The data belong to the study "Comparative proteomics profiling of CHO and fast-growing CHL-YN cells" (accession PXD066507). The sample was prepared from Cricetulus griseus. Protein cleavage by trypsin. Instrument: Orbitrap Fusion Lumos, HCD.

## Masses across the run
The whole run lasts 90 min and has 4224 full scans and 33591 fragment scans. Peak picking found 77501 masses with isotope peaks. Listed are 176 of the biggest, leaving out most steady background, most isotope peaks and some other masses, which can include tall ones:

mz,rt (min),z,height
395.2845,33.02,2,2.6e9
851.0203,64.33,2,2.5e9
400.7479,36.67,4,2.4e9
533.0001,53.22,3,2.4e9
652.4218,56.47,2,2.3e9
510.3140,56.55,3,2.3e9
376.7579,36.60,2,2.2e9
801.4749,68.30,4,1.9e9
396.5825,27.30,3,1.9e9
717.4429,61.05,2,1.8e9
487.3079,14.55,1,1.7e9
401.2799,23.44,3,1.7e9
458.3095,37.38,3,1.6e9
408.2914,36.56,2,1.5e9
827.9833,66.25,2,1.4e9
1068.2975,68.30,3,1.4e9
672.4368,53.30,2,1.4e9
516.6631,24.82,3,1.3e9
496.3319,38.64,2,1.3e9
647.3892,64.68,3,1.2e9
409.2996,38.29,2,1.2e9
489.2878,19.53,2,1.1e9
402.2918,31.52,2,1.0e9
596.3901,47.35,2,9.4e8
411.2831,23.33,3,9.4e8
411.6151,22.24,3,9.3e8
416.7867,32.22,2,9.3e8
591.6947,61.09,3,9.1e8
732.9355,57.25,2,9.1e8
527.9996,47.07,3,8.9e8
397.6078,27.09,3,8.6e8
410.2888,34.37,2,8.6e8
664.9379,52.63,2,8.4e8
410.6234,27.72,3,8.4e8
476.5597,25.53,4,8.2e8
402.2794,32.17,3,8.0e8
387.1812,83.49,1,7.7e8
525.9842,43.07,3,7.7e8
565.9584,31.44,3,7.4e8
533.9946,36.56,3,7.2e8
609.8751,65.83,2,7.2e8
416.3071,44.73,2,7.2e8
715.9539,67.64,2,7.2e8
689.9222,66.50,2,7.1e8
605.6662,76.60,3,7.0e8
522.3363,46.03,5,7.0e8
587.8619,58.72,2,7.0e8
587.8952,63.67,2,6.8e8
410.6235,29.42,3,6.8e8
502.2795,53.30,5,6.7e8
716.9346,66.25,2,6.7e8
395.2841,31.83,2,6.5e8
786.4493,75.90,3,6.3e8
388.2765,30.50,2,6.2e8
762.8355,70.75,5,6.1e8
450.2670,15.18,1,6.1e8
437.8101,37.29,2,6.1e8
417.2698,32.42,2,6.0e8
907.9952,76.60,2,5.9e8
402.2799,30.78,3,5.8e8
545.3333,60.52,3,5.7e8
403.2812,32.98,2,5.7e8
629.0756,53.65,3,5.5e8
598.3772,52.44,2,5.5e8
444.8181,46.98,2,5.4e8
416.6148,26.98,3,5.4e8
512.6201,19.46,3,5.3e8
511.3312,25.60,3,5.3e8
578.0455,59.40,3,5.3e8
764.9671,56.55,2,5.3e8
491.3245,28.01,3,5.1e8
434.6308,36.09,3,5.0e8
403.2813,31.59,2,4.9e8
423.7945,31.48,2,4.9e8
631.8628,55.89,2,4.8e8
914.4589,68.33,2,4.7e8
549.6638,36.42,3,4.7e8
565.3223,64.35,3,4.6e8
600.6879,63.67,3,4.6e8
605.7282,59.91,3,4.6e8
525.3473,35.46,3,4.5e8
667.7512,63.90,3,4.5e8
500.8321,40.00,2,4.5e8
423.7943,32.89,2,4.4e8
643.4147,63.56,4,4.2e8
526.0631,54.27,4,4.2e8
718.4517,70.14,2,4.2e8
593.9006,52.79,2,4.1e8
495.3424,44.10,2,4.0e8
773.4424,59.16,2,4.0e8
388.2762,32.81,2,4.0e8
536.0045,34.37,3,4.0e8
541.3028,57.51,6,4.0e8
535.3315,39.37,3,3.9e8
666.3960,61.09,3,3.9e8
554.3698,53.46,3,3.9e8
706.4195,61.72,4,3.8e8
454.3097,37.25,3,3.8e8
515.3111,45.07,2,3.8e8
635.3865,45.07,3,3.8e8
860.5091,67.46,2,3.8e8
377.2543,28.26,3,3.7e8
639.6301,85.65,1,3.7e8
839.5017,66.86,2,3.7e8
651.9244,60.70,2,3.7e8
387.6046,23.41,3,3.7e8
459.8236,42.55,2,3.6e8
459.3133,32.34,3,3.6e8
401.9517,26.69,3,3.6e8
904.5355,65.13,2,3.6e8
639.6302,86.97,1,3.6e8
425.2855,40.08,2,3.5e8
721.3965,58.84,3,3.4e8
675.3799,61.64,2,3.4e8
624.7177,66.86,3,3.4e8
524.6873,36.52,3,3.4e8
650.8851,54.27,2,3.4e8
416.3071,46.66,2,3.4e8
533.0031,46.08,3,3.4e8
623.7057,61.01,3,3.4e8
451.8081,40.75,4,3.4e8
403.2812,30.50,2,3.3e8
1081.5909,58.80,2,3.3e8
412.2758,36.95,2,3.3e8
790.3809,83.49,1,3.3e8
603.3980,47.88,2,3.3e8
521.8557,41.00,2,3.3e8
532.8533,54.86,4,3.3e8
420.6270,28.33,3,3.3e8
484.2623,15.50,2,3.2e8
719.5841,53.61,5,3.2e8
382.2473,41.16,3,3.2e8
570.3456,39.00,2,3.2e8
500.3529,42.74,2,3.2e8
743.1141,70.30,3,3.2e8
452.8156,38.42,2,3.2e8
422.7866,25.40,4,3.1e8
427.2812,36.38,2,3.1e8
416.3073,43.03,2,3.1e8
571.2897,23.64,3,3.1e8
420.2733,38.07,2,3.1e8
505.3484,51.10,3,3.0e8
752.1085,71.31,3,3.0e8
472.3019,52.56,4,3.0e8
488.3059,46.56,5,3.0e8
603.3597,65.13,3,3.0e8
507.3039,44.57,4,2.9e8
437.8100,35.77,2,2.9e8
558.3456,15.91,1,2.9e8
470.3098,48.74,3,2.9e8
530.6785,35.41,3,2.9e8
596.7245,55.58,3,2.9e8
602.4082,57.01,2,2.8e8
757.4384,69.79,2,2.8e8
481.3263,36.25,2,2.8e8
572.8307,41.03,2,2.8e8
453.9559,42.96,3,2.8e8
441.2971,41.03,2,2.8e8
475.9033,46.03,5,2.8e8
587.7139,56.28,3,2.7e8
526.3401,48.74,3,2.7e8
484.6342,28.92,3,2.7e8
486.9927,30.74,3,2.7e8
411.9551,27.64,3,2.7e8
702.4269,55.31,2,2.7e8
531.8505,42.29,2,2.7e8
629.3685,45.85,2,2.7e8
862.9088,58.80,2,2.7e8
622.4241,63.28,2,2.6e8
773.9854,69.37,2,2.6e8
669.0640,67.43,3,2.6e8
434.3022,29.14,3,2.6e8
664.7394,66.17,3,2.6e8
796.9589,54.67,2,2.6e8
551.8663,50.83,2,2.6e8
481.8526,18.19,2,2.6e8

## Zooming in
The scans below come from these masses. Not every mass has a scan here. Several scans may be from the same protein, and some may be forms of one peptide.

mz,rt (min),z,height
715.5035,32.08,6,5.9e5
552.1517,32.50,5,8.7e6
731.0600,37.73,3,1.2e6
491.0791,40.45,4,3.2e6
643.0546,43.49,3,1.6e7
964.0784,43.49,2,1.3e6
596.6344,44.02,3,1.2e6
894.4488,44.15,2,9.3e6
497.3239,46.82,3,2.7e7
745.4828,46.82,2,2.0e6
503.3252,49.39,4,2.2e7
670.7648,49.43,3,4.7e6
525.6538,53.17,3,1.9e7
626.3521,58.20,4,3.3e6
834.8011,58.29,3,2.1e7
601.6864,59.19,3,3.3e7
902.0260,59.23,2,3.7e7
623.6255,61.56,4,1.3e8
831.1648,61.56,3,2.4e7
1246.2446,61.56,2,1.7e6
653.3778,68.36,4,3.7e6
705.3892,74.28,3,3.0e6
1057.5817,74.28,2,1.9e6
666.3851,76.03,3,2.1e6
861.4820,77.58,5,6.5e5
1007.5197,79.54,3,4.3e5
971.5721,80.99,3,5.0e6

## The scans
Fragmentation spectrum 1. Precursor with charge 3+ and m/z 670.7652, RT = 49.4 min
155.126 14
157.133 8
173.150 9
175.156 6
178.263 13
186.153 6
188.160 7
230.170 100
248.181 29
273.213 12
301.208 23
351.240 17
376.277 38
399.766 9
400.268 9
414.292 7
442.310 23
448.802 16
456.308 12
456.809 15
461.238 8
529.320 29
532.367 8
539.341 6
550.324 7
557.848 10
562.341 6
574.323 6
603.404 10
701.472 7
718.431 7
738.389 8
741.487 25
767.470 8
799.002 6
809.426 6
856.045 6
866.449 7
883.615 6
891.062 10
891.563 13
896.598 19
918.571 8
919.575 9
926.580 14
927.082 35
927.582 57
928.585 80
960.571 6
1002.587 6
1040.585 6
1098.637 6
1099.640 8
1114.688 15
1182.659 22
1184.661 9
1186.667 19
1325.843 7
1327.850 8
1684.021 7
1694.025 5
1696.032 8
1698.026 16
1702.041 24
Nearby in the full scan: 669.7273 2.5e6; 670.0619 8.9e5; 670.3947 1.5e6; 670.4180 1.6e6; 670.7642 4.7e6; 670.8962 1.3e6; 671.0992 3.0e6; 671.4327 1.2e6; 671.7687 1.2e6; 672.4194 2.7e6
Top hit: [TMT6plex]-AIDLK[TMT6plex]DK[TMT6plex]YK[TMT6plex]
Probability correct: 99%
Other contenders: none
From: 60 kDa heat shock protein, mitochondrial (HSPD1, P18687)
Matched peaks: 230.170 = cleaved tag, 273.213 = a1+, 301.208 = b1+, 376.277 = y1+, 414.292 = b2+, 448.802 = y3++, 529.320 = b3+, 539.341 = y2+, 557.848 = b6++, 741.487 = y6++, 799.002 = y7++, 896.598 = y3+, 1114.688 = b6+

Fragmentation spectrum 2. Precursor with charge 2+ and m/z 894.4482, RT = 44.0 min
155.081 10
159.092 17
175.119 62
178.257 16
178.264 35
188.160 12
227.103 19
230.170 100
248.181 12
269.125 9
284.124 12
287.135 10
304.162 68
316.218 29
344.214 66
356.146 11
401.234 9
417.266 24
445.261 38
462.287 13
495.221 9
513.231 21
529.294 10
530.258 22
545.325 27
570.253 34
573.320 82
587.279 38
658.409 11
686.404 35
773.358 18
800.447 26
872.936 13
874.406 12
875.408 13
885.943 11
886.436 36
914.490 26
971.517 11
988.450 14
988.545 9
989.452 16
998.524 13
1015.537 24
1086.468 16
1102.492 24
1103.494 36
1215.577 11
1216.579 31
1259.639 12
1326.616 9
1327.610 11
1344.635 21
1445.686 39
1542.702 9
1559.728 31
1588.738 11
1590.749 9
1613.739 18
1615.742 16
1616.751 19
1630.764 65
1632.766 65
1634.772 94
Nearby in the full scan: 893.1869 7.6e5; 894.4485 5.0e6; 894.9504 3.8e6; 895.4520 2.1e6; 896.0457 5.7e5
Top hit: [TMT6plex]-NTQINNTWGPEER
Probability correct: 99%
Other contenders: none
From: Galectin (Lgals9, A0A9J7GD15)
Matched peaks: 155.081 = GP internal, 159.092 = Imm-W, 175.119 = y1+, 227.103 = PE internal, 230.170 = cleaved tag, 284.124 = GPE internal, 287.135 = y2-NH3+, 304.162 = y2+, 316.218 = a1+, 344.214 = b1+, 356.146 = PEE internal, 417.266 = a2+, 445.261 = b2+, 513.231 = y4-NH3+, 530.258 = y4+, 545.325 = a3+, 570.253 = y5-NH3+, 573.320 = b3+, 587.279 = y5+, 658.409 = a4+, 686.404 = b4+, 773.358 = y6+, 800.447 = b5+, 874.406 = y7+, 875.408 = y7+ isotope, 885.943 = precursor-NH3++, 914.490 = b6+, 988.450 = y8+, 989.452 = y8+ isotope, 1015.537 = b7+, 1102.492 = y9+, 1215.577 = y10+, 1326.616 = y11-NH3+, 1327.610 = y11-NH3+ isotope

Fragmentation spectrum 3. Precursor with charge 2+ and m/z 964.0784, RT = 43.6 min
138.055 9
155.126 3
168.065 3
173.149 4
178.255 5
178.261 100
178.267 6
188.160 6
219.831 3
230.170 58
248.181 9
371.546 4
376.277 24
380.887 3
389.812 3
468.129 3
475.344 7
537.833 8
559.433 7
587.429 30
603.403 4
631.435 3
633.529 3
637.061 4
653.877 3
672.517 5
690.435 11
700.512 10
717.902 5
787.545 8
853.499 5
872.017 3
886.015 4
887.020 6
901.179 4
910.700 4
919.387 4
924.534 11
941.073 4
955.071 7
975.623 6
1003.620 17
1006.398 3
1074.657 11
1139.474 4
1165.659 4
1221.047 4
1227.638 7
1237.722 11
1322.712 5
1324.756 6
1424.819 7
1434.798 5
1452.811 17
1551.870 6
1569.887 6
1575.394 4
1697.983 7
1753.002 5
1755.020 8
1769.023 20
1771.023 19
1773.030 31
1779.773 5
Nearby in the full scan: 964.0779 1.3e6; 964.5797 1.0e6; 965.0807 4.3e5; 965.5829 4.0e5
Top hit: [TMT6plex]-K[TMT6plex]LSSEAYSQVK[TMT6plex]
Probability correct: 99%
Other contenders: none
From: tRNA (cytosine(34)-C(5))-methyltransferase (Nsun2, A0A9J7FFD8)
Matched peaks: 230.170 = cleaved tag, 376.277 = y1+, 475.344 = y2+, 537.833 = b6++, 559.433 = a1+, 587.429 = b1+, 603.403 = y3+, 653.877 = b8-H2O++, 672.517 = a2+, 690.435 = y4+, 700.512 = b2+, 717.902 = b9-H2O++, 787.545 = b3+, 853.499 = y5+, 924.534 = y6+, 955.071 = precursor-H2O++, 975.623 = a5+, 1003.620 = b5+, 1074.657 = b6+, 1227.638 = y9+, 1237.722 = b7+, 1322.712 = y10-H2O+, 1324.756 = b8+, 1424.819 = a9+, 1434.798 = b9-H2O+, 1452.811 = b9+, 1551.870 = b10+

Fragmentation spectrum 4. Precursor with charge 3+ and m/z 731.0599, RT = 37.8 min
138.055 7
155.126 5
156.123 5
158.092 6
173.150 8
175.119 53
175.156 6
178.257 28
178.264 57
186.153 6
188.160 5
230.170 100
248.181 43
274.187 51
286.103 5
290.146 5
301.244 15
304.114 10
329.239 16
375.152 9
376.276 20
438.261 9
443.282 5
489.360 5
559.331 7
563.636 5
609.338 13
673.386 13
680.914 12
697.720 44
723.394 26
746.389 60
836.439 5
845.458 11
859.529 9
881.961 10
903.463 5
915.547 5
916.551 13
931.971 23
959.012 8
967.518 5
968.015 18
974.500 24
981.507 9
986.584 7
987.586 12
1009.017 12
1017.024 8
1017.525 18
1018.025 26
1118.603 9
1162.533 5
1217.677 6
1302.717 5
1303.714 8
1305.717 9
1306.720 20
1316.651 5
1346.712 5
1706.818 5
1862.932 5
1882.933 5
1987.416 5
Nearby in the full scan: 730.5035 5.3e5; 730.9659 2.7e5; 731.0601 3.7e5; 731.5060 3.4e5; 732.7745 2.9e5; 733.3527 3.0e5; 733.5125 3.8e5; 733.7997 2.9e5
Top hit: [TMT6plex]-VGGTSDVEVNEK[Succinyl]K[TMT6plex]DR
Probability correct: 90%
Other contenders: none
From: 60 kDa heat shock protein, mitochondrial (HSPD1, P18687)
Matched peaks: 158.092 = y1-NH3+, 175.119 = y1+, 230.170 = cleaved tag, 286.103 = TSD-H2O internal, 290.146 = y2+, 301.244 = a1+, 304.114 = TSD internal, 329.239 = b1+, 438.261 = y4++, 443.282 = b3+, 609.338 = y7++, 723.394 = y9++, 746.389 = b6+, 845.458 = b7+, 903.463 = y13++, 931.971 = y14++, 974.500 = b8+, 1118.603 = y6+, 1217.677 = y7+, 1316.651 = b11+, 1346.712 = y8+, 1862.932 = y14+

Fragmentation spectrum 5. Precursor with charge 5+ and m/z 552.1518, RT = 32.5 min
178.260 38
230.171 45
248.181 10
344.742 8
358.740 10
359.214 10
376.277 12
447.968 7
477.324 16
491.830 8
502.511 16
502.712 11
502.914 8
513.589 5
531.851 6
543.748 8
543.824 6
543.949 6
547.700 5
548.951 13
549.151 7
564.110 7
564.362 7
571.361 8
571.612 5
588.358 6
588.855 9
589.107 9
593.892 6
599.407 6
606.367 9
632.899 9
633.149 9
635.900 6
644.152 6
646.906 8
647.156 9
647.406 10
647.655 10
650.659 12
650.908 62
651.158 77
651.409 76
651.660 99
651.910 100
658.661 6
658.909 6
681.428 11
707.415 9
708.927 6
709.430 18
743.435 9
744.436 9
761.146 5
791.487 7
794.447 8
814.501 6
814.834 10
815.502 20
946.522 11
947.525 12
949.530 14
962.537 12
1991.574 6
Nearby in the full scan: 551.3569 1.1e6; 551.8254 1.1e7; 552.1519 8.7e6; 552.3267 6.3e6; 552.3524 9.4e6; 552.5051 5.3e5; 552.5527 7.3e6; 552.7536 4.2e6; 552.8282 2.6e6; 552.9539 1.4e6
Top hit: [TMT6plex]-EK[TMT6plex]PAVK[TMT6plex]PK[TMT6plex]PASTETK[TMT6plex]
Probability correct: 90%
Other contenders: none
From: KRR1 small subunit processome component (Krr1, A0A8C2QDP6)
Matched peaks: 230.171 = cleaved tag, 358.740 = b2++, 359.214 = b1+, 376.277 = y1+, 477.324 = y2+, 588.358 = y3-H2O+, 606.367 = y3+, 707.415 = y4+, 708.927 = y9++, 794.447 = y5+, 962.537 = y7+

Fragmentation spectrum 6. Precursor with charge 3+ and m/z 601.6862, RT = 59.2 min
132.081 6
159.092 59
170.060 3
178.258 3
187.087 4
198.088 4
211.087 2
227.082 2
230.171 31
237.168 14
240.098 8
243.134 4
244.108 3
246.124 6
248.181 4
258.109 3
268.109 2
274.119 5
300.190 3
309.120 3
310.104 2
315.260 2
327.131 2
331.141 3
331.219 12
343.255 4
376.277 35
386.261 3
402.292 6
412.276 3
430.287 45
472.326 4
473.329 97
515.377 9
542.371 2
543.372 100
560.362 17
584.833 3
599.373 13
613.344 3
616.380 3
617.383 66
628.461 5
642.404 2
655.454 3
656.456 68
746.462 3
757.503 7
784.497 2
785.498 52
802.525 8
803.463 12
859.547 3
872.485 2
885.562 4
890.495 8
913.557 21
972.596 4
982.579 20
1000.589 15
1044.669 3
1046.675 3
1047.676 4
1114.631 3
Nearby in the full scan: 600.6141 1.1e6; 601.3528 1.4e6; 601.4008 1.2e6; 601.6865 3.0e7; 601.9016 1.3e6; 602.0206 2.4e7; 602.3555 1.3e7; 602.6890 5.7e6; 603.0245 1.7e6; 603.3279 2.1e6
Top hit: [TMT6plex]-TVIIEQSWGSPK[TMT6plex]
Probability correct: 99%
Other contenders: none
From: 60 kDa heat shock protein, mitochondrial (HSPD1, P18687)
Matched peaks: 159.092 = Imm-W, 230.171 = cleaved tag, 237.168 = y2++, 240.098 = EQ-H2O internal, 243.134 = IE internal, 244.108 = WG internal, 246.124 = SW-CO internal, 258.109 = EQ internal, 274.119 = SW internal, 300.190 = y4-H2O++, 331.141 = SWG internal, 331.219 = b1+, 376.277 = y1+, 402.292 = a2+, 412.276 = b2-H2O+, 430.287 = b2+, 473.329 = y2+, 515.377 = a3+, 543.372 = b3+, 560.362 = y3+, 599.373 = y4-H2O+, 617.383 = y4+, 628.461 = a4+, 656.456 = b4+, 757.503 = a5+, 785.498 = b5+, 803.463 = y5+, 872.485 = y6-H2O+, 885.562 = a6+, 890.495 = y6+, 913.557 = b6+, 972.596 = a7+, 982.579 = b7-H2O+, 1000.589 = b7+

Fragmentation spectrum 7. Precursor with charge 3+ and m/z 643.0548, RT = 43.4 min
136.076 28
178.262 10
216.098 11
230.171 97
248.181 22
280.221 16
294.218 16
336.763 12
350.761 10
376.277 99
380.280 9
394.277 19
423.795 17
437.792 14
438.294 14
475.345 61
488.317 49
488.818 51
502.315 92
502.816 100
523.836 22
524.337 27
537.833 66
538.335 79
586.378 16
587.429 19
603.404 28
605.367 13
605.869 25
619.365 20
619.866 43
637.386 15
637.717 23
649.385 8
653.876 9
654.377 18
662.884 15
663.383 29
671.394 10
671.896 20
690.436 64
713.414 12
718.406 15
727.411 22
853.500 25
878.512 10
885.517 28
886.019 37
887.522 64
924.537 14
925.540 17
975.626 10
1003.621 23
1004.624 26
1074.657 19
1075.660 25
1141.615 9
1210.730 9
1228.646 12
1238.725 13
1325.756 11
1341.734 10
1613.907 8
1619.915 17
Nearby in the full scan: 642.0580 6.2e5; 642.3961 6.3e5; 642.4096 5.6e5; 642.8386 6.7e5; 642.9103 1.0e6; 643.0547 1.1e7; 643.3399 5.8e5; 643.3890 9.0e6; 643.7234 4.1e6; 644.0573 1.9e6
Same neutral mass as scan 3, in a different charge state and at about the same time. The peaks in common include that scan's b6+, b6++, y1+, y2+, y3+, y4+, y5+ and y6+.
Top hit: [TMT6plex]-K[TMT6plex]LSSEAYSQVK[TMT6plex]
Probability correct: 99%
Other contenders: none
From: tRNA (cytosine(34)-C(5))-methyltransferase (Nsun2, A0A9J7FFD8)
Matched peaks: 136.076 = Imm-Y, 216.098 = SQ internal, 230.171 = cleaved tag, 294.218 = b1++, 350.761 = b2++, 376.277 = y1+, 394.277 = b3++, 437.792 = b4++, 438.294 = b4++ isotope, 475.345 = y2+, 502.315 = b5++, 502.816 = b5++ isotope, 537.833 = b6++, 538.335 = b6++ isotope, 586.378 = y3-NH3+, 587.429 = b1+, 603.404 = y3+, 619.365 = b7++, 653.876 = b8-H2O++, 662.884 = b8++, 690.436 = y4+, 853.500 = y5+, 924.537 = y6+, 975.626 = a5+, 1003.621 = b5+, 1004.624 = b5+ isotope, 1074.657 = b6+, 1075.660 = b6+ isotope

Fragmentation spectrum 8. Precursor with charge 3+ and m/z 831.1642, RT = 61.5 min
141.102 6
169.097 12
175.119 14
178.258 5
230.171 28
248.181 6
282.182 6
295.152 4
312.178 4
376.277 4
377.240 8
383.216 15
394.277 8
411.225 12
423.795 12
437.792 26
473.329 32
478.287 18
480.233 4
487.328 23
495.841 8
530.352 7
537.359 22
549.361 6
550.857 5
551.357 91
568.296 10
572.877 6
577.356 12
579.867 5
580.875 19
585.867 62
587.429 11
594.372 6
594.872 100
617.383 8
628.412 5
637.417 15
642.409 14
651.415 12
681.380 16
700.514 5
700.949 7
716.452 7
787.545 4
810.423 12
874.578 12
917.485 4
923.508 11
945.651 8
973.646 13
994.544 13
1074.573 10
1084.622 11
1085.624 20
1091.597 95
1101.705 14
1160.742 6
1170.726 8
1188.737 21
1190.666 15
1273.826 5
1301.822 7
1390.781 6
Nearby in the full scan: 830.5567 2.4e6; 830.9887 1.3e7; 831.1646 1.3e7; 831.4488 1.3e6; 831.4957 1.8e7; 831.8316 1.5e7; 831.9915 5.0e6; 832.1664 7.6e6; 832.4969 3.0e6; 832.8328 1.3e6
Top hit: [TMT6plex]-K[TMT6plex]ISSVQSIVPALEIANAHR
Probability correct: 99%
Other contenders: none
From: 60 kDa heat shock protein, mitochondrial (HSPD1, P18687)
Matched peaks: 141.102 = PA-CO internal, 169.097 = PA internal, 175.119 = y1+, 230.171 = cleaved tag, 282.182 = PAL internal, 295.152 = y2-NH3+, 312.178 = y2+, 383.216 = y3+, 394.277 = b3++, 411.225 = PALE internal, 437.792 = b4++, 480.233 = y4-NH3+, 487.328 = b5++, 551.357 = b6++, 568.296 = y5+, 585.867 = b7-H2O++, 587.429 = b1+, 594.872 = b7++, 642.409 = b8-H2O++, 651.415 = b8++, 681.380 = y6+, 700.514 = b2+, 700.949 = b9++, 787.545 = b3+, 810.423 = y7+, 874.578 = b4+, 923.508 = y8+, 945.651 = a5+, 973.646 = b5+, 994.544 = y9+, 1074.573 = y10-NH3+, 1091.597 = y10+, 1101.705 = b6+, 1160.742 = a7+, 1170.726 = b7-H2O+, 1188.737 = b7+, 1190.666 = y11+, 1273.826 = a8+, 1301.822 = b8+, 1390.781 = y13+
Probable second peptide in the scan: [TMT6plex]-FTVPGVDVSGPK[TMT6plex] [z=2] - 376.277 = y1+, 473.329 = y2+, 478.287 = b2+, 530.352 = y3+, 577.356 = b3+, 617.383 = y4+, 716.452 = y5+, 1084.622 = y9+

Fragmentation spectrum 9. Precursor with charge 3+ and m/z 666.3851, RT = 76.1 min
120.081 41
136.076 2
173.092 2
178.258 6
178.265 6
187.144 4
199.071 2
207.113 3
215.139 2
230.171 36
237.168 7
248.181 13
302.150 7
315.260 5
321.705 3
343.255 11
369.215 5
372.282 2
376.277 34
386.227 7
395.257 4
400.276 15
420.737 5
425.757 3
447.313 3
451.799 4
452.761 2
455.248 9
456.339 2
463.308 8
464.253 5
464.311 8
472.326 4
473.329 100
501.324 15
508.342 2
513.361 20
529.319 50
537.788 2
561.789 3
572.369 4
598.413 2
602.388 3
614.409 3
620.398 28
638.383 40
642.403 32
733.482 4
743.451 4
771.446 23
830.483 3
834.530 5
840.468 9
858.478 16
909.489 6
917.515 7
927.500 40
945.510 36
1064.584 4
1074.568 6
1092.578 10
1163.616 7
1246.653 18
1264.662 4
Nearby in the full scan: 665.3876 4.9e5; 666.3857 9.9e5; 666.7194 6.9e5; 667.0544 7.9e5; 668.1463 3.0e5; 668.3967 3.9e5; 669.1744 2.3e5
Top hit: [TMT6plex]-GLLEESSFATLFPK[TMT6plex]
Probability correct: 99%
Other contenders: none
From: KRR1 small subunit processome component (Krr1, A0A8C2QDP6)
Matched peaks: 120.081 = Imm-F, 173.092 = AT internal, 187.144 = TL-CO internal, 215.139 = TL internal, 230.171 = cleaved tag, 237.168 = y2++, 372.282 = a2+, 376.277 = y1+, 400.276 = b2+, 473.329 = y2+, 513.361 = b3+, 602.388 = y3-H2O+, 614.409 = a4+, 620.398 = y3+, 642.403 = b4+, 733.482 = y4+, 743.451 = a5+, 771.446 = b5+, 830.483 = a6+, 834.530 = y5+, 840.468 = b6-H2O+, 858.478 = b6+, 917.515 = a7+, 927.500 = b7-H2O+, 945.510 = b7+, 1064.584 = a8+, 1074.568 = b8-H2O+, 1092.578 = b8+, 1163.616 = b9+, 1246.653 = b10-H2O+, 1264.662 = b10+

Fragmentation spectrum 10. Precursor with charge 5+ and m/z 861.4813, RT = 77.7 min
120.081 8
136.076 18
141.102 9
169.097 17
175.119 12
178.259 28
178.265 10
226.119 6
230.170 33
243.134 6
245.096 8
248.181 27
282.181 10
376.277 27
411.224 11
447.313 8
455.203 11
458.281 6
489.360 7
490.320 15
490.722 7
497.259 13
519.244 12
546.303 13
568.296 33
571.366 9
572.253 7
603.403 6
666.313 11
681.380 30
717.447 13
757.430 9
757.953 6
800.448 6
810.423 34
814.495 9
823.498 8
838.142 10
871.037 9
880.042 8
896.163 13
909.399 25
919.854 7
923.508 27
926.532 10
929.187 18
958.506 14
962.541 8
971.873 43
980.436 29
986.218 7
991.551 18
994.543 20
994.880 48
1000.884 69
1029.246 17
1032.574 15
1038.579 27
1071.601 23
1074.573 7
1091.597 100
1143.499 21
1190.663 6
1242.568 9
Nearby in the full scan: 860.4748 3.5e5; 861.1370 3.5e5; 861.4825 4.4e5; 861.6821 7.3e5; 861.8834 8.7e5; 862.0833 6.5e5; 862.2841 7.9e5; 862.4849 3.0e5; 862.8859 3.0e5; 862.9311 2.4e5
Relative to scan 8, the neutral mass is about 1811.90 Da heavier. The peaks in common include that scan's y1+, y5+, y6+, y7+, y8+, y9+, y10+ and y11+.
Top hit: [TMT6plex]-C[Carbamidomethyl]EFQDAYVLLSEK[TMT6plex]K[TMT6plex]ISSVQSIVPALEIANAHR
Probability correct: 99%
Other contenders: none
From: 60 kDa heat shock protein, mitochondrial (HSPD1, P18687)
Matched peaks: 120.081 = Imm-F, 136.076 = Imm-Y, 141.102 = PA-CO internal, 169.097 = PA internal, 175.119 = y1+, 230.170 = cleaved tag, 243.134 = LE internal, 282.181 = PAL internal, 411.224 = PALE internal, 497.259 = y4+, 519.244 = b2+, 546.303 = y10++, 568.296 = y5+, 666.313 = b3+, 681.380 = y6+, 800.448 = b14+++, 810.423 = y7+, 838.142 = b15+++, 896.163 = b17+++, 909.399 = b5+, 923.508 = y8+, 929.187 = b18+++, 971.873 = b19+++, 980.436 = b6+, 994.543 = y9+, 1000.884 = b20+++, 1038.579 = b21+++, 1071.601 = b22+++, 1074.573 = y10-NH3+, 1091.597 = y10+, 1143.499 = b7+, 1190.663 = y11+, 1242.568 = b8+

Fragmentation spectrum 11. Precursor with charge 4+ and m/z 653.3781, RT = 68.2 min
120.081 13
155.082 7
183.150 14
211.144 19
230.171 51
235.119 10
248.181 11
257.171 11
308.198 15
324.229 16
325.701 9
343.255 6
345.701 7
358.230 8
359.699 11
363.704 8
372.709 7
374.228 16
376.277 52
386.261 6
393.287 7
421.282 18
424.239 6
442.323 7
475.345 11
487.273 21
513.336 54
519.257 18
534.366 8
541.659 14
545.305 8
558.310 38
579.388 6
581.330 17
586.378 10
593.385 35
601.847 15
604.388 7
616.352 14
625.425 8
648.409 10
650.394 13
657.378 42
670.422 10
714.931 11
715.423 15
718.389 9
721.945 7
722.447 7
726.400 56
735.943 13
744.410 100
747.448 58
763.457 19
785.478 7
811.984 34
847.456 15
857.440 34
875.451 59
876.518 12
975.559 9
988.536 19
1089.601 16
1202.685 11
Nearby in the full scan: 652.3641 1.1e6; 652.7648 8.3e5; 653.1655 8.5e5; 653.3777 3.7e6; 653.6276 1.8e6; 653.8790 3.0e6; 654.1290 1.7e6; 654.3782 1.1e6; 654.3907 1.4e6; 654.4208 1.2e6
Top hit: [TMT6plex]-QEAVSMIPPLLLNVEPHHK[TMT6plex]
Probability correct: 99%
Other contenders: none
From: tRNA (cytosine(34)-C(5))-methyltransferase (Nsun2, A0A9J7FFD8)
Matched peaks: 183.150 = IP-CO internal, 211.144 = IP internal, 230.171 = cleaved tag, 235.119 = PH internal, 257.171 = y2++, 308.198 = IPP internal, 324.229 = PLL internal, 325.701 = y3++, 358.230 = b1+, 374.228 = y4++, 376.277 = y1+, 421.282 = IPPL internal, 487.273 = b2+, 513.336 = y2+, 534.366 = PPLLL internal, 541.659 = y12+++, 545.305 = y7++, 558.310 = b3+, 601.847 = y8++, 648.409 = PPLLLN internal, 650.394 = y3+, 657.378 = b4+, 714.931 = y10++, 726.400 = b5-H2O+, 744.410 = b5+, 747.448 = y4+, 763.457 = y11++, 811.984 = y12++, 847.456 = a6+, 857.440 = b6-H2O+, 875.451 = b6+, 975.559 = y6+, 988.536 = b7+, 1089.601 = y7+, 1202.685 = y8+

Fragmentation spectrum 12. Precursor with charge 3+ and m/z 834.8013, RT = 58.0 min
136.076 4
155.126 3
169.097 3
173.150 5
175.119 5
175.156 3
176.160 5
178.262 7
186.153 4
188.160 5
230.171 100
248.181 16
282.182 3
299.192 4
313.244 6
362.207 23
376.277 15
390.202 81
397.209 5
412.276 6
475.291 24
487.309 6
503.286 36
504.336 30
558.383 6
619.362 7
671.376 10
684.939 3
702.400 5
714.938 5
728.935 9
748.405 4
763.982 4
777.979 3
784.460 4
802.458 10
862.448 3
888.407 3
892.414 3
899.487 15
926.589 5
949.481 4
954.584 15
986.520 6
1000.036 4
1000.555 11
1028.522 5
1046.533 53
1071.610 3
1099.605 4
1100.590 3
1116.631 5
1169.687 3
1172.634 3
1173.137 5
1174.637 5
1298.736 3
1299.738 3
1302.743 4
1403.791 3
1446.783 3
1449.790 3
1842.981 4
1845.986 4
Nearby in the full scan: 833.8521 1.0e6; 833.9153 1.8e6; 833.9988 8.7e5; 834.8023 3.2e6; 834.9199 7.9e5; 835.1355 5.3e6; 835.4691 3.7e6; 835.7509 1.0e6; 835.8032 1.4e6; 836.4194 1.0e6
Top hit: [TMT6plex]-C[Carbamidomethyl]IPALDSLK[TMT6plex]PSNEDQK[TMT6plex]
Probability correct: 99%
Other contenders: none
From: 60 kDa heat shock protein, mitochondrial (HSPD1, P18687)
Matched peaks: 169.097 = PA internal, 230.171 = cleaved tag, 282.182 = IPA internal, 362.207 = a1+, 376.277 = y1+, 390.202 = b1+, 397.209 = PALD internal, 475.291 = a2+, 487.309 = y2-NH3+, 503.286 = b2+, 504.336 = y2+, 558.383 = SLK[TMT6plex] internal, 619.362 = y3+, 671.376 = b4+, 702.400 = y8++, 728.935 = b9++, 748.405 = y4+, 784.460 = b5+, 802.458 = y10++, 862.448 = y5+, 899.487 = b6+, 949.481 = y6+, 986.520 = b7+, 1000.036 = b14++, 1000.555 = y14++, 1028.522 = y7-H2O+, 1046.533 = y7+, 1071.610 = a8+, 1099.605 = b8+, 1403.791 = y8+

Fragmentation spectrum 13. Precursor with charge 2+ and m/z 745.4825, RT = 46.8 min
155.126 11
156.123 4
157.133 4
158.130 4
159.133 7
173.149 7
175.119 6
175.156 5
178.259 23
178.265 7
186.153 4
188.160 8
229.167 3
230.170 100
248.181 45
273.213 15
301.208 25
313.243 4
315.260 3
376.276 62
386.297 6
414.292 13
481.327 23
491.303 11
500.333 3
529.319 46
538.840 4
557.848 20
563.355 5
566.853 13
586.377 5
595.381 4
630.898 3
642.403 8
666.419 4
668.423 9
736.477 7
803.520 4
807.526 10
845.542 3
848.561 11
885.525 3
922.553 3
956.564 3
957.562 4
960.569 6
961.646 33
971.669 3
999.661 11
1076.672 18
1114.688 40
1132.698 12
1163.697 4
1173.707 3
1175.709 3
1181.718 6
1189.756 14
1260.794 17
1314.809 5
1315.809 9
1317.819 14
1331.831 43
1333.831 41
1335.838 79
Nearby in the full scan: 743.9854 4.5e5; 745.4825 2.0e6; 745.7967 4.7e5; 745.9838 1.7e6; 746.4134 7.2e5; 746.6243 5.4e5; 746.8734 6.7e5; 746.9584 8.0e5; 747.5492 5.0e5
Relative to scan 1, this peptide measures about 520.32 Da lighter. Shared peaks include that scan's b1+, b2+, b3+, b6+, b6++ and y1+. Shifted by that mass, divided by the ion's charge: that scan's y6++ to 481.327 (y4++ here), y7++ to 538.840 (y5++ here).
Top hit: [TMT6plex]-AIDLK[TMT6plex]DK[TMT6plex]
Probability correct: 99%
Other contenders: none
From: 60 kDa heat shock protein, mitochondrial (HSPD1, P18687)
Matched peaks: 230.170 = cleaved tag, 273.213 = a1+, 301.208 = b1+, 376.276 = y1+, 386.297 = a2+, 414.292 = b2+, 481.327 = y4++, 491.303 = y2+, 500.333 = b5++, 529.319 = b3+, 538.840 = y5++, 557.848 = b6++, 586.377 = y6-H2O++, 595.381 = y6++, 642.403 = b4+, 736.477 = precursor-H2O++, 848.561 = y3+, 961.646 = y4+, 971.669 = a5+, 999.661 = b5+, 1076.672 = y5+, 1114.688 = b6+, 1189.756 = y6+

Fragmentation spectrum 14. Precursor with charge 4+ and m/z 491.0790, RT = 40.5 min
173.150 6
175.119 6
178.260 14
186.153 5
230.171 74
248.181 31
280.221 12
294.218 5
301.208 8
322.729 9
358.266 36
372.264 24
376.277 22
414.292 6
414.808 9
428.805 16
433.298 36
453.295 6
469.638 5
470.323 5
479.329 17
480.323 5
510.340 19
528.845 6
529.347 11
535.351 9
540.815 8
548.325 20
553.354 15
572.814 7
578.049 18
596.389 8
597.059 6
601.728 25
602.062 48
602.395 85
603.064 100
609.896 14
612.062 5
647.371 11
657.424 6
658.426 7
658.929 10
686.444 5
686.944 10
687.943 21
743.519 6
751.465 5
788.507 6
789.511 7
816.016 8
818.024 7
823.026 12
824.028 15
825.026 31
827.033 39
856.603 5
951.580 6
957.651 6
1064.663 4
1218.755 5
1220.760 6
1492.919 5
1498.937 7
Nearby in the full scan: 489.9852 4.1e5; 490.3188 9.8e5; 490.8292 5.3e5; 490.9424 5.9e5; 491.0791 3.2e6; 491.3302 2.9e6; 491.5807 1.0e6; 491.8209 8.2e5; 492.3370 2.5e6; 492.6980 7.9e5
Top hit: [TMT6plex]-K[TMT6plex]GVITVK[TMT6plex]DGK[TMT6plex]
Probability correct: 99%
Other contenders: none
From: 60 kDa heat shock protein, mitochondrial (HSPD1, P18687)
Matched peaks: 230.171 = cleaved tag, 294.218 = b1++, 322.729 = b2++, 358.266 = y1-H2O+, 372.264 = b3++, 376.277 = y1+, 428.805 = b4++, 433.298 = y2+, 453.295 = y4++, 470.323 = b5-H2O++, 479.329 = b5++, 510.340 = b8+++, 529.347 = b9+++, 548.325 = y3+, 553.354 = y6++, 609.896 = y7++, 687.943 = y9++, 743.519 = b3+, 856.603 = b4+, 957.651 = b5+

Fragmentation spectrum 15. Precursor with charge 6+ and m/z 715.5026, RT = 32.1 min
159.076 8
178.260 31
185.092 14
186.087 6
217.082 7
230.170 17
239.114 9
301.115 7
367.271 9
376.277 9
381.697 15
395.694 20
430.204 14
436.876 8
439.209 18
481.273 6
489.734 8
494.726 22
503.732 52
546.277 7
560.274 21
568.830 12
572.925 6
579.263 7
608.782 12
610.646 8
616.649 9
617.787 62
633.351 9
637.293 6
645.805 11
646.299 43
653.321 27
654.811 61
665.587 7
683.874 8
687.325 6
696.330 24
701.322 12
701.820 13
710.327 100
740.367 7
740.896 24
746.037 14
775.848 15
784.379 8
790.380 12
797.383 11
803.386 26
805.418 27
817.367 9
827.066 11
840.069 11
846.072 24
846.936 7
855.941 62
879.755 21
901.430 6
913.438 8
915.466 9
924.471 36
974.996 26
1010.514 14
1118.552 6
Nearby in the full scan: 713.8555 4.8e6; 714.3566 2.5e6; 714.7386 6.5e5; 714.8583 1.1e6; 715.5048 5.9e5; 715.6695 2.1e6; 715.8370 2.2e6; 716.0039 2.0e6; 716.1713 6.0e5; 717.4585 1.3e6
Top hit: [TMT6plex]-NHGDHSELDGQMTTGAGDSEATHTENTEC[Carbamidomethyl]NEK[TMT6plex]K[TMT6plex]
Probability correct: 99%
Other contenders: none
From: tRNA (cytosine(34)-C(5))-methyltransferase (Nsun2, A0A9J7FFD8)
Matched peaks: 159.076 = TG internal, 186.087 = GQ internal, 217.082 = SE internal, 230.170 = cleaved tag, 239.114 = TH internal, 301.115 = DGQ internal, 367.271 = y2++, 376.277 = y1+, 395.694 = b5++, 430.204 = b6-H2O++, 439.209 = b6++, 481.273 = b2+, 494.726 = b7-H2O++, 503.732 = b7++, 560.274 = b8++, 568.830 = y5++, 608.782 = b9-H2O++, 616.649 = y11+++, 617.787 = b9++, 633.351 = y6++, 637.293 = b10-H2O++, 646.299 = b10++, 653.321 = b4+, 683.874 = y7++, 701.322 = b11-H2O++, 701.820 = b11-NH3++, 710.327 = b11++, 740.896 = y8++, 746.037 = y15+++, 775.848 = b12++, 784.379 = y16+++, 790.380 = b5+, 803.386 = y17+++, 805.418 = y9++, 817.367 = b13-H2O++, 827.066 = y18+++, 846.072 = y19+++, 846.936 = y10-H2O++, 855.941 = y10++, 879.755 = y20+++, 913.438 = y21+++, 915.466 = y11-H2O++, 924.471 = y11++, 974.996 = y12++, 1010.514 = y13++, 1118.552 = y15++

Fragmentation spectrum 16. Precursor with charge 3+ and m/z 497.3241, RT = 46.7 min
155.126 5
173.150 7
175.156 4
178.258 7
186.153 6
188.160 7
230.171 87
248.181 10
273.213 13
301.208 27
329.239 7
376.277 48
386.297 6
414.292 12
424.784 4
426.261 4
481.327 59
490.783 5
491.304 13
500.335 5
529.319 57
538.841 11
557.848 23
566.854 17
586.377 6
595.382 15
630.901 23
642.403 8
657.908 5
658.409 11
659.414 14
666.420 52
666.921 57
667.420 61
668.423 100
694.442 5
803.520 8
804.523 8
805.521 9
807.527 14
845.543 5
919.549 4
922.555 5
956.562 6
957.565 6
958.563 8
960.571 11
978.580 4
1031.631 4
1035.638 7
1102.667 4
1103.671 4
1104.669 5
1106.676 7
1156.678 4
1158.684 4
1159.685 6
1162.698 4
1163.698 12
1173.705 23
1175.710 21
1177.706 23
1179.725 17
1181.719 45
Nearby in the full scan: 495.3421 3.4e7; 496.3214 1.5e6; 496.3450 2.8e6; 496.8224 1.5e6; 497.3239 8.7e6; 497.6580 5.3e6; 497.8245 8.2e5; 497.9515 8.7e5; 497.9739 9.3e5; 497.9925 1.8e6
Same neutral mass as scan 13, in a different charge state and at about the same time. The peaks in common include that scan's b4+, b5++, b6++, y1+, y2+, y4++, y5++ and y6++.
Top hit: [TMT6plex]-AIDLK[TMT6plex]DK[TMT6plex]
Probability correct: 99%
Other contenders: none
From: 60 kDa heat shock protein, mitochondrial (HSPD1, P18687)
Matched peaks: 230.171 = cleaved tag, 273.213 = a1+, 301.208 = b1+, 376.277 = y1+, 386.297 = a2+, 414.292 = b2+, 424.784 = y3++, 481.327 = y4++, 491.304 = y2+, 500.335 = b5++, 529.319 = b3+, 538.841 = y5++, 557.848 = b6++, 586.377 = y6-H2O++, 595.382 = y6++, 642.403 = b4+

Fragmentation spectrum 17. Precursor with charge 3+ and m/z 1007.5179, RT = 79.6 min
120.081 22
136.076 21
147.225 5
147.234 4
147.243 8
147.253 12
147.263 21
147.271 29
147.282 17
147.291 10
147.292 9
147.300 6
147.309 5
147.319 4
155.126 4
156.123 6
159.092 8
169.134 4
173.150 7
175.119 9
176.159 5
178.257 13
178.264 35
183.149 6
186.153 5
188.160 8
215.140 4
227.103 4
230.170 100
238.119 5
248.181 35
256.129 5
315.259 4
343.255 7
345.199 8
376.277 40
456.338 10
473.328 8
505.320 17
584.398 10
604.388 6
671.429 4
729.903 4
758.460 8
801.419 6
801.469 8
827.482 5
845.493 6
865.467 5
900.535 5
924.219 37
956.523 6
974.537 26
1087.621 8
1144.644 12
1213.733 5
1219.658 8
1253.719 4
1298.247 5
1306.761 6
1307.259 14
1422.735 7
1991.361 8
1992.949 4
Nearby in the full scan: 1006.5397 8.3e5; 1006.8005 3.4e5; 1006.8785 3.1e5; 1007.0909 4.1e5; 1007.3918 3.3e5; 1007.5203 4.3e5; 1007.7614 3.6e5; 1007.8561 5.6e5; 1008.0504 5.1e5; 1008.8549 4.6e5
Top hit: [TMT6plex]-ILQSSSEIGYDAMLGDFVNM[Oxidation]VEK[TMT6plex]
Probability correct: 98%
Other contenders: none
From: 60 kDa heat shock protein, mitochondrial (HSPD1, P18687)
Matched peaks: 120.081 = Imm-F, 136.076 = Imm-Y, 230.170 = cleaved tag, 315.259 = a1+, 343.255 = b1+, 376.277 = y1+, 456.338 = b2+, 505.320 = y2+, 584.398 = b3+, 604.388 = y3+, 671.429 = b4+, 758.460 = b5+, 801.469 = y5-CH4SO+, 827.482 = b6-H2O+, 845.493 = b6+, 865.467 = y5+, 900.535 = y6-CH4SO+, 956.523 = b7-H2O+, 974.537 = b7+, 1087.621 = b8+, 1144.644 = b9+, 1219.658 = y9-CH4SO+, 1422.735 = b11+

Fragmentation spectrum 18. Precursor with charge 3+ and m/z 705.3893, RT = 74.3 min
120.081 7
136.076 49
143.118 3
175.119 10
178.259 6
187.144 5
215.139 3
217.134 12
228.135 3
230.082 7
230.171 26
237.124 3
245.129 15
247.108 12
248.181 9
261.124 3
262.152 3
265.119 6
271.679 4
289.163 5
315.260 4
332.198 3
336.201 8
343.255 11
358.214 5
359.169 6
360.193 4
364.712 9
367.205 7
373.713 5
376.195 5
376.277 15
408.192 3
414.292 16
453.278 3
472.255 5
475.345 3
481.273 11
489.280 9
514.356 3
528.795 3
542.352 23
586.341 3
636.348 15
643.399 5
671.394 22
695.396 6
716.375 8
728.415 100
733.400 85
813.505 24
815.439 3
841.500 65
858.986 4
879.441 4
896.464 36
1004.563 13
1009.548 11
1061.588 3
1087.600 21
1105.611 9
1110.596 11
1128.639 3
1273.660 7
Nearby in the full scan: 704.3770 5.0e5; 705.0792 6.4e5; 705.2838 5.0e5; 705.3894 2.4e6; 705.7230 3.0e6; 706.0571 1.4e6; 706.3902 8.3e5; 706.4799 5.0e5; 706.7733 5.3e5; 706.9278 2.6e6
Top hit: [TMT6plex]-LAQEGIYTLYPFINSR
Probability correct: 99%
Other contenders: none
From: tRNA (cytosine(34)-C(5))-methyltransferase (Nsun2, A0A9J7FFD8)
Matched peaks: 120.081 = Imm-F, 136.076 = Imm-Y, 175.119 = y1+, 187.144 = TL-CO internal, 215.139 = TL internal, 217.134 = PF-CO internal, 228.135 = IN internal, 230.171 = cleaved tag, 237.124 = YT-CO internal, 245.129 = PF internal, 247.108 = YT-H2O internal, 261.124 = YP internal, 262.152 = y2+, 265.119 = YT internal, 315.260 = a1+, 343.255 = b1+, 358.214 = PFI internal, 359.169 = y3-NH3+, 367.205 = y6++, 376.195 = y3+, 408.192 = YPF internal, 414.292 = b2+, 472.255 = y4-NH3+, 489.280 = y4+, 514.356 = a3+, 542.352 = b3+, 636.348 = y5+, 643.399 = a4+, 671.394 = b4+, 716.375 = y6-NH3+, 728.415 = b5+, 733.400 = y6+, 813.505 = a6+, 841.500 = b6+, 879.441 = y7-NH3+, 896.464 = y7+, 1004.563 = b7+, 1009.548 = y8+, 1087.600 = b8-H2O+, 1105.611 = b8+, 1110.596 = y9+, 1273.660 = y10+

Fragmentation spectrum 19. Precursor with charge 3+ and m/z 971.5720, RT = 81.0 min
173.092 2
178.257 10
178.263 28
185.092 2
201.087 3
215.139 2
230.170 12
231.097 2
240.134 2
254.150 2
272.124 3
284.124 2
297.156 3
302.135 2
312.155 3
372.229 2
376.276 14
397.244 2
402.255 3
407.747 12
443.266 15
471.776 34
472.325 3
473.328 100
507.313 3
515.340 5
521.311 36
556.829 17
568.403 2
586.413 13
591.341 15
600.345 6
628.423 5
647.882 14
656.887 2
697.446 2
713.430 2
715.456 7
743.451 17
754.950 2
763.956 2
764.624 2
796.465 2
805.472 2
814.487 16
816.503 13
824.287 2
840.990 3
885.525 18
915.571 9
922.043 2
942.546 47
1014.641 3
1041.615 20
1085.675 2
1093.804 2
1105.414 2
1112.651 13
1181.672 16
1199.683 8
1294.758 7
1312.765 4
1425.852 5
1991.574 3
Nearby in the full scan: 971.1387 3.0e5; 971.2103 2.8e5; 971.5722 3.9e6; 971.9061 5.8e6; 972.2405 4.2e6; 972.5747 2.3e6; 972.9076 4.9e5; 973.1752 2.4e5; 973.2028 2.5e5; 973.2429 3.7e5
Top hit: [TMT6plex]-TALLDAAGVASLLTTAEAVVTEIPK[TMT6plex]
Probability correct: 99%
Other contenders: none
From: 60 kDa heat shock protein, mitochondrial (HSPD1, P18687)
Matched peaks: 173.092 = TA internal, 201.087 = AE internal, 215.139 = LT internal, 230.170 = cleaved tag, 231.097 = TE internal, 272.124 = AEA internal, 284.124 = TAE-H2O internal, 302.135 = TAE internal, 376.276 = y1+, 402.255 = b2+, 473.328 = y2+, 515.340 = b3+, 568.403 = y3-H2O+, 586.413 = y3+, 628.423 = b4+, 697.446 = y4-H2O+, 715.456 = y4+, 743.451 = b5+, 814.487 = b6+, 816.503 = y5+, 885.525 = b7+, 915.571 = y6+, 942.546 = b8+, 1014.641 = y7+, 1041.615 = b9+, 1085.675 = y8+, 1112.651 = b10+, 1181.672 = b11-H2O+, 1199.683 = b11+, 1294.758 = b12-H2O+, 1312.765 = b12+, 1425.852 = b13+

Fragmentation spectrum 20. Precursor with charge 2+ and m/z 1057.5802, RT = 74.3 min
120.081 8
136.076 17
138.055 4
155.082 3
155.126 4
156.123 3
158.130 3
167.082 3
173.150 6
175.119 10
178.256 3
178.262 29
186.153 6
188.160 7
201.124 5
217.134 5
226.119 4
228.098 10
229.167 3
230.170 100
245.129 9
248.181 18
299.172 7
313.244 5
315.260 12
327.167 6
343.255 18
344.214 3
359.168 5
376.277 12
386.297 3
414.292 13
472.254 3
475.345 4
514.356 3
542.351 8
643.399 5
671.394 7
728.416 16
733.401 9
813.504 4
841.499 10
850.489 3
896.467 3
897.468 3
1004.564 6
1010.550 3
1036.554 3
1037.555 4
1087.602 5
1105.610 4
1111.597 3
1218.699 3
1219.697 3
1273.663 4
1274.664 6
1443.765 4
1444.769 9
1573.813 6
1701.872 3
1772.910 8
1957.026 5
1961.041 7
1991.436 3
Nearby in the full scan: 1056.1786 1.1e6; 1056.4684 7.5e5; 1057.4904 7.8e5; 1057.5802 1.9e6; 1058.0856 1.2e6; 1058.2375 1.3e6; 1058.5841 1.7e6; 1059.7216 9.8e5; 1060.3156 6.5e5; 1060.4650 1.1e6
The same neutral mass as scan 18, at another charge and at about the same time. Shared peaks include that scan's b5+, b6+, b7+, b8+, y1+, y6+, y7+ and y10+.
Top hit: [TMT6plex]-LAQEGIYTLYPFINSR
Probability correct: 99%
Other contenders: none
From: tRNA (cytosine(34)-C(5))-methyltransferase (Nsun2, A0A9J7FFD8)
Matched peaks: 120.081 = Imm-F, 136.076 = Imm-Y, 175.119 = y1+, 230.170 = cleaved tag, 315.260 = a1+, 343.255 = b1+, 359.168 = y3-NH3+, 386.297 = a2+, 414.292 = b2+, 472.254 = y4-NH3+, 514.356 = a3+, 542.351 = b3+, 643.399 = a4+, 671.394 = b4+, 728.416 = b5+, 733.401 = y6+, 813.504 = a6+, 841.499 = b6+, 896.467 = y7+, 897.468 = y7+ isotope, 1004.564 = b7+, 1087.602 = b8-H2O+, 1105.610 = b8+, 1218.699 = b9+, 1219.697 = b9+ isotope, 1273.663 = y10+, 1274.664 = y10+ isotope, 1443.765 = y12+

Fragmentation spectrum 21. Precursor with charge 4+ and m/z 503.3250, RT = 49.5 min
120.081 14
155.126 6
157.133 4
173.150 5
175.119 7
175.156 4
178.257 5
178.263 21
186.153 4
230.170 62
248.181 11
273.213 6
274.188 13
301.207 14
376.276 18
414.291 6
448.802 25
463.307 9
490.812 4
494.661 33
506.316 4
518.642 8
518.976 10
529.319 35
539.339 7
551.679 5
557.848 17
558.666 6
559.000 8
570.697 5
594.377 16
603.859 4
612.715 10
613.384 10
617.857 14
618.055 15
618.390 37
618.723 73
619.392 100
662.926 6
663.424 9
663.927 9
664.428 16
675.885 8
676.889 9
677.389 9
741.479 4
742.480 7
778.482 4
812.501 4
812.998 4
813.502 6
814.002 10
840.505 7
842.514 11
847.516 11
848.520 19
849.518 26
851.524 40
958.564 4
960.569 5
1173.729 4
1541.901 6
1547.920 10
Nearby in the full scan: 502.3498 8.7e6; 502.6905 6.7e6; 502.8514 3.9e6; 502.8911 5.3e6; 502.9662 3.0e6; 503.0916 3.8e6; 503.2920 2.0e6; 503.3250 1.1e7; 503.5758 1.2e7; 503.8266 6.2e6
Same neutral mass as scan 1, in a different charge state and at about the same time. The peaks in common include scan 1's b1+, b2+, b3+, b6++, y1+, y2+ and y3++.
Top hit: [TMT6plex]-AIDLK[TMT6plex]DK[TMT6plex]YK[TMT6plex]
Probability correct: 99%
Other contenders: none
From: 60 kDa heat shock protein, mitochondrial (HSPD1, P18687)
Matched peaks: 230.170 = cleaved tag, 273.213 = a1+, 301.207 = b1+, 376.276 = y1+, 414.291 = b2+, 448.802 = y3++, 494.661 = y6+++, 506.316 = y4++, 529.319 = b3+, 539.339 = y2+, 557.848 = b6++, 570.697 = y8+++

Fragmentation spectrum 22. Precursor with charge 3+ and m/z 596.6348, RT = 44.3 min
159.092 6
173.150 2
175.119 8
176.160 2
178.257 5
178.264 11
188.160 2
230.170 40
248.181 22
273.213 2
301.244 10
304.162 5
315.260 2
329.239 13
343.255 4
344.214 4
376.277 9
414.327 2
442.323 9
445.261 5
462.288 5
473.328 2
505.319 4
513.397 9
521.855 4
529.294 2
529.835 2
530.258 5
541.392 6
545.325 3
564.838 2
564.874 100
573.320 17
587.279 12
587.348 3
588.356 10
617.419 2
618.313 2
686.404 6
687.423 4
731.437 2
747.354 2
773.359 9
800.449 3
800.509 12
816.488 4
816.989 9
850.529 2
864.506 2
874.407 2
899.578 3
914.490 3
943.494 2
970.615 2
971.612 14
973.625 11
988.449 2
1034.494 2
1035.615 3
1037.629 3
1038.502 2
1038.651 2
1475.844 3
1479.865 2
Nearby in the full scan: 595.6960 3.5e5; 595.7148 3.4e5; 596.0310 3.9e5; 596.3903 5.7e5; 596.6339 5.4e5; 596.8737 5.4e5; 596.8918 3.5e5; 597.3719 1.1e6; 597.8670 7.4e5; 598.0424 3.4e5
Same neutral mass as scan 2, at another charge and at about the same time. The peaks in common include scan 2's b6+, y1+, y2+, y4+, y5+, y6+, y7+ and y8+.
Top hit: [TMT6plex]-NTQINNTWGPEER
Probability correct: 99%
Other contenders: none
From: Galectin (Lgals9, A0A9J7GD15)
Matched peaks: 159.092 = Imm-W, 175.119 = y1+, 230.170 = cleaved tag, 304.162 = y2+, 344.214 = b1+, 445.261 = b2+, 530.258 = y4+, 545.325 = a3+, 573.320 = b3+, 587.279 = y5+, 686.404 = b4+, 773.359 = y6+, 800.449 = b5+, 874.407 = y7+, 914.490 = b6+, 988.449 = y8+

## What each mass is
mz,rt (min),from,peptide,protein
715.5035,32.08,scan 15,[TMT6plex]-NHGDHSELDGQMTTGAGDSEATHTENTEC[Carbamidomethyl]NEK[TMT6plex]K[TMT6plex],Nsun2
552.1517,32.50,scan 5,[TMT6plex]-EK[TMT6plex]PAVK[TMT6plex]PK[TMT6plex]PASTETK[TMT6plex],Krr1
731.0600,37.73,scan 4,[TMT6plex]-VGGTSDVEVNEK[Succinyl]K[TMT6plex]DR,HSPD1
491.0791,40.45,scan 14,[TMT6plex]-K[TMT6plex]GVITVK[TMT6plex]DGK[TMT6plex],HSPD1
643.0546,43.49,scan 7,[TMT6plex]-K[TMT6plex]LSSEAYSQVK[TMT6plex],Nsun2
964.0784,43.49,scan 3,[TMT6plex]-K[TMT6plex]LSSEAYSQVK[TMT6plex],Nsun2
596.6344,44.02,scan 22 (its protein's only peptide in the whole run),[TMT6plex]-NTQINNTWGPEER,Lgals9 (rests on one peptide)
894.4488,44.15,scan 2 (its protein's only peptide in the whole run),[TMT6plex]-NTQINNTWGPEER,Lgals9 (rests on one peptide)
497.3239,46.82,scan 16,[TMT6plex]-AIDLK[TMT6plex]DK[TMT6plex],HSPD1
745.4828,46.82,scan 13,[TMT6plex]-AIDLK[TMT6plex]DK[TMT6plex],HSPD1
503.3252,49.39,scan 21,[TMT6plex]-AIDLK[TMT6plex]DK[TMT6plex]YK[TMT6plex],HSPD1
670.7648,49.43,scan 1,[TMT6plex]-AIDLK[TMT6plex]DK[TMT6plex]YK[TMT6plex],HSPD1
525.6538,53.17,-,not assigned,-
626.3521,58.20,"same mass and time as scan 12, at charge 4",[TMT6plex]-C[Carbamidomethyl]IPALDSLK[TMT6plex]PSNEDQK[TMT6plex],HSPD1
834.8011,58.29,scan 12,[TMT6plex]-C[Carbamidomethyl]IPALDSLK[TMT6plex]PSNEDQK[TMT6plex],HSPD1
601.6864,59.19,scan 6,[TMT6plex]-TVIIEQSWGSPK[TMT6plex],HSPD1
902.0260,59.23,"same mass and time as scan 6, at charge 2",[TMT6plex]-TVIIEQSWGSPK[TMT6plex],HSPD1
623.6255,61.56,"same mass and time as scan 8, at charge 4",[TMT6plex]-K[TMT6plex]ISSVQSIVPALEIANAHR,HSPD1
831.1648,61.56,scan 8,[TMT6plex]-K[TMT6plex]ISSVQSIVPALEIANAHR,HSPD1
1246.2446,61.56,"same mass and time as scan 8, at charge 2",[TMT6plex]-K[TMT6plex]ISSVQSIVPALEIANAHR,HSPD1
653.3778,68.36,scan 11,[TMT6plex]-QEAVSMIPPLLLNVEPHHK[TMT6plex],Nsun2
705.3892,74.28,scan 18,[TMT6plex]-LAQEGIYTLYPFINSR,Nsun2
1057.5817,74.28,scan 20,[TMT6plex]-LAQEGIYTLYPFINSR,Nsun2
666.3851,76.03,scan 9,[TMT6plex]-GLLEESSFATLFPK[TMT6plex],Krr1
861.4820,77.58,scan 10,[TMT6plex]-C[Carbamidomethyl]EFQDAYVLLSEK[TMT6plex]K[TMT6plex]ISSVQSIVPALEIANAHR,HSPD1
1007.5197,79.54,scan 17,[TMT6plex]-ILQSSSEIGYDAMLGDFVNM[Oxidation]VEK[TMT6plex],HSPD1
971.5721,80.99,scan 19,[TMT6plex]-TALLDAAGVASLLTTAEAVVTEIPK[TMT6plex],HSPD1

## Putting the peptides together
- Scans 1, 4, 6, 8, 10, 12, 13, 14, 16, 17, 19 and 21: 10 peptides of 60 kDa heat shock protein, mitochondrial (HSPD1, P18687). These scans cover residues 61-72, 83-91, 196-205, 237-268, 406-420, 447-462, 494-516 and 527-551 of its 573 residues.
- Scans 3, 7, 11, 15, 18 and 20: 4 peptides of tRNA (cytosine(34)-C(5))-methyltransferase (Nsun2, A0A9J7FFD8). These scans cover residues 159-177, 462-494, 599-614 and 636-646 of its 754 residues.
- Scans 5 and 9: 2 peptides of KRR1 small subunit processome component (Krr1, A0A8C2QDP6). These scans cover residues 53-66 and 326-340 of its 381 residues.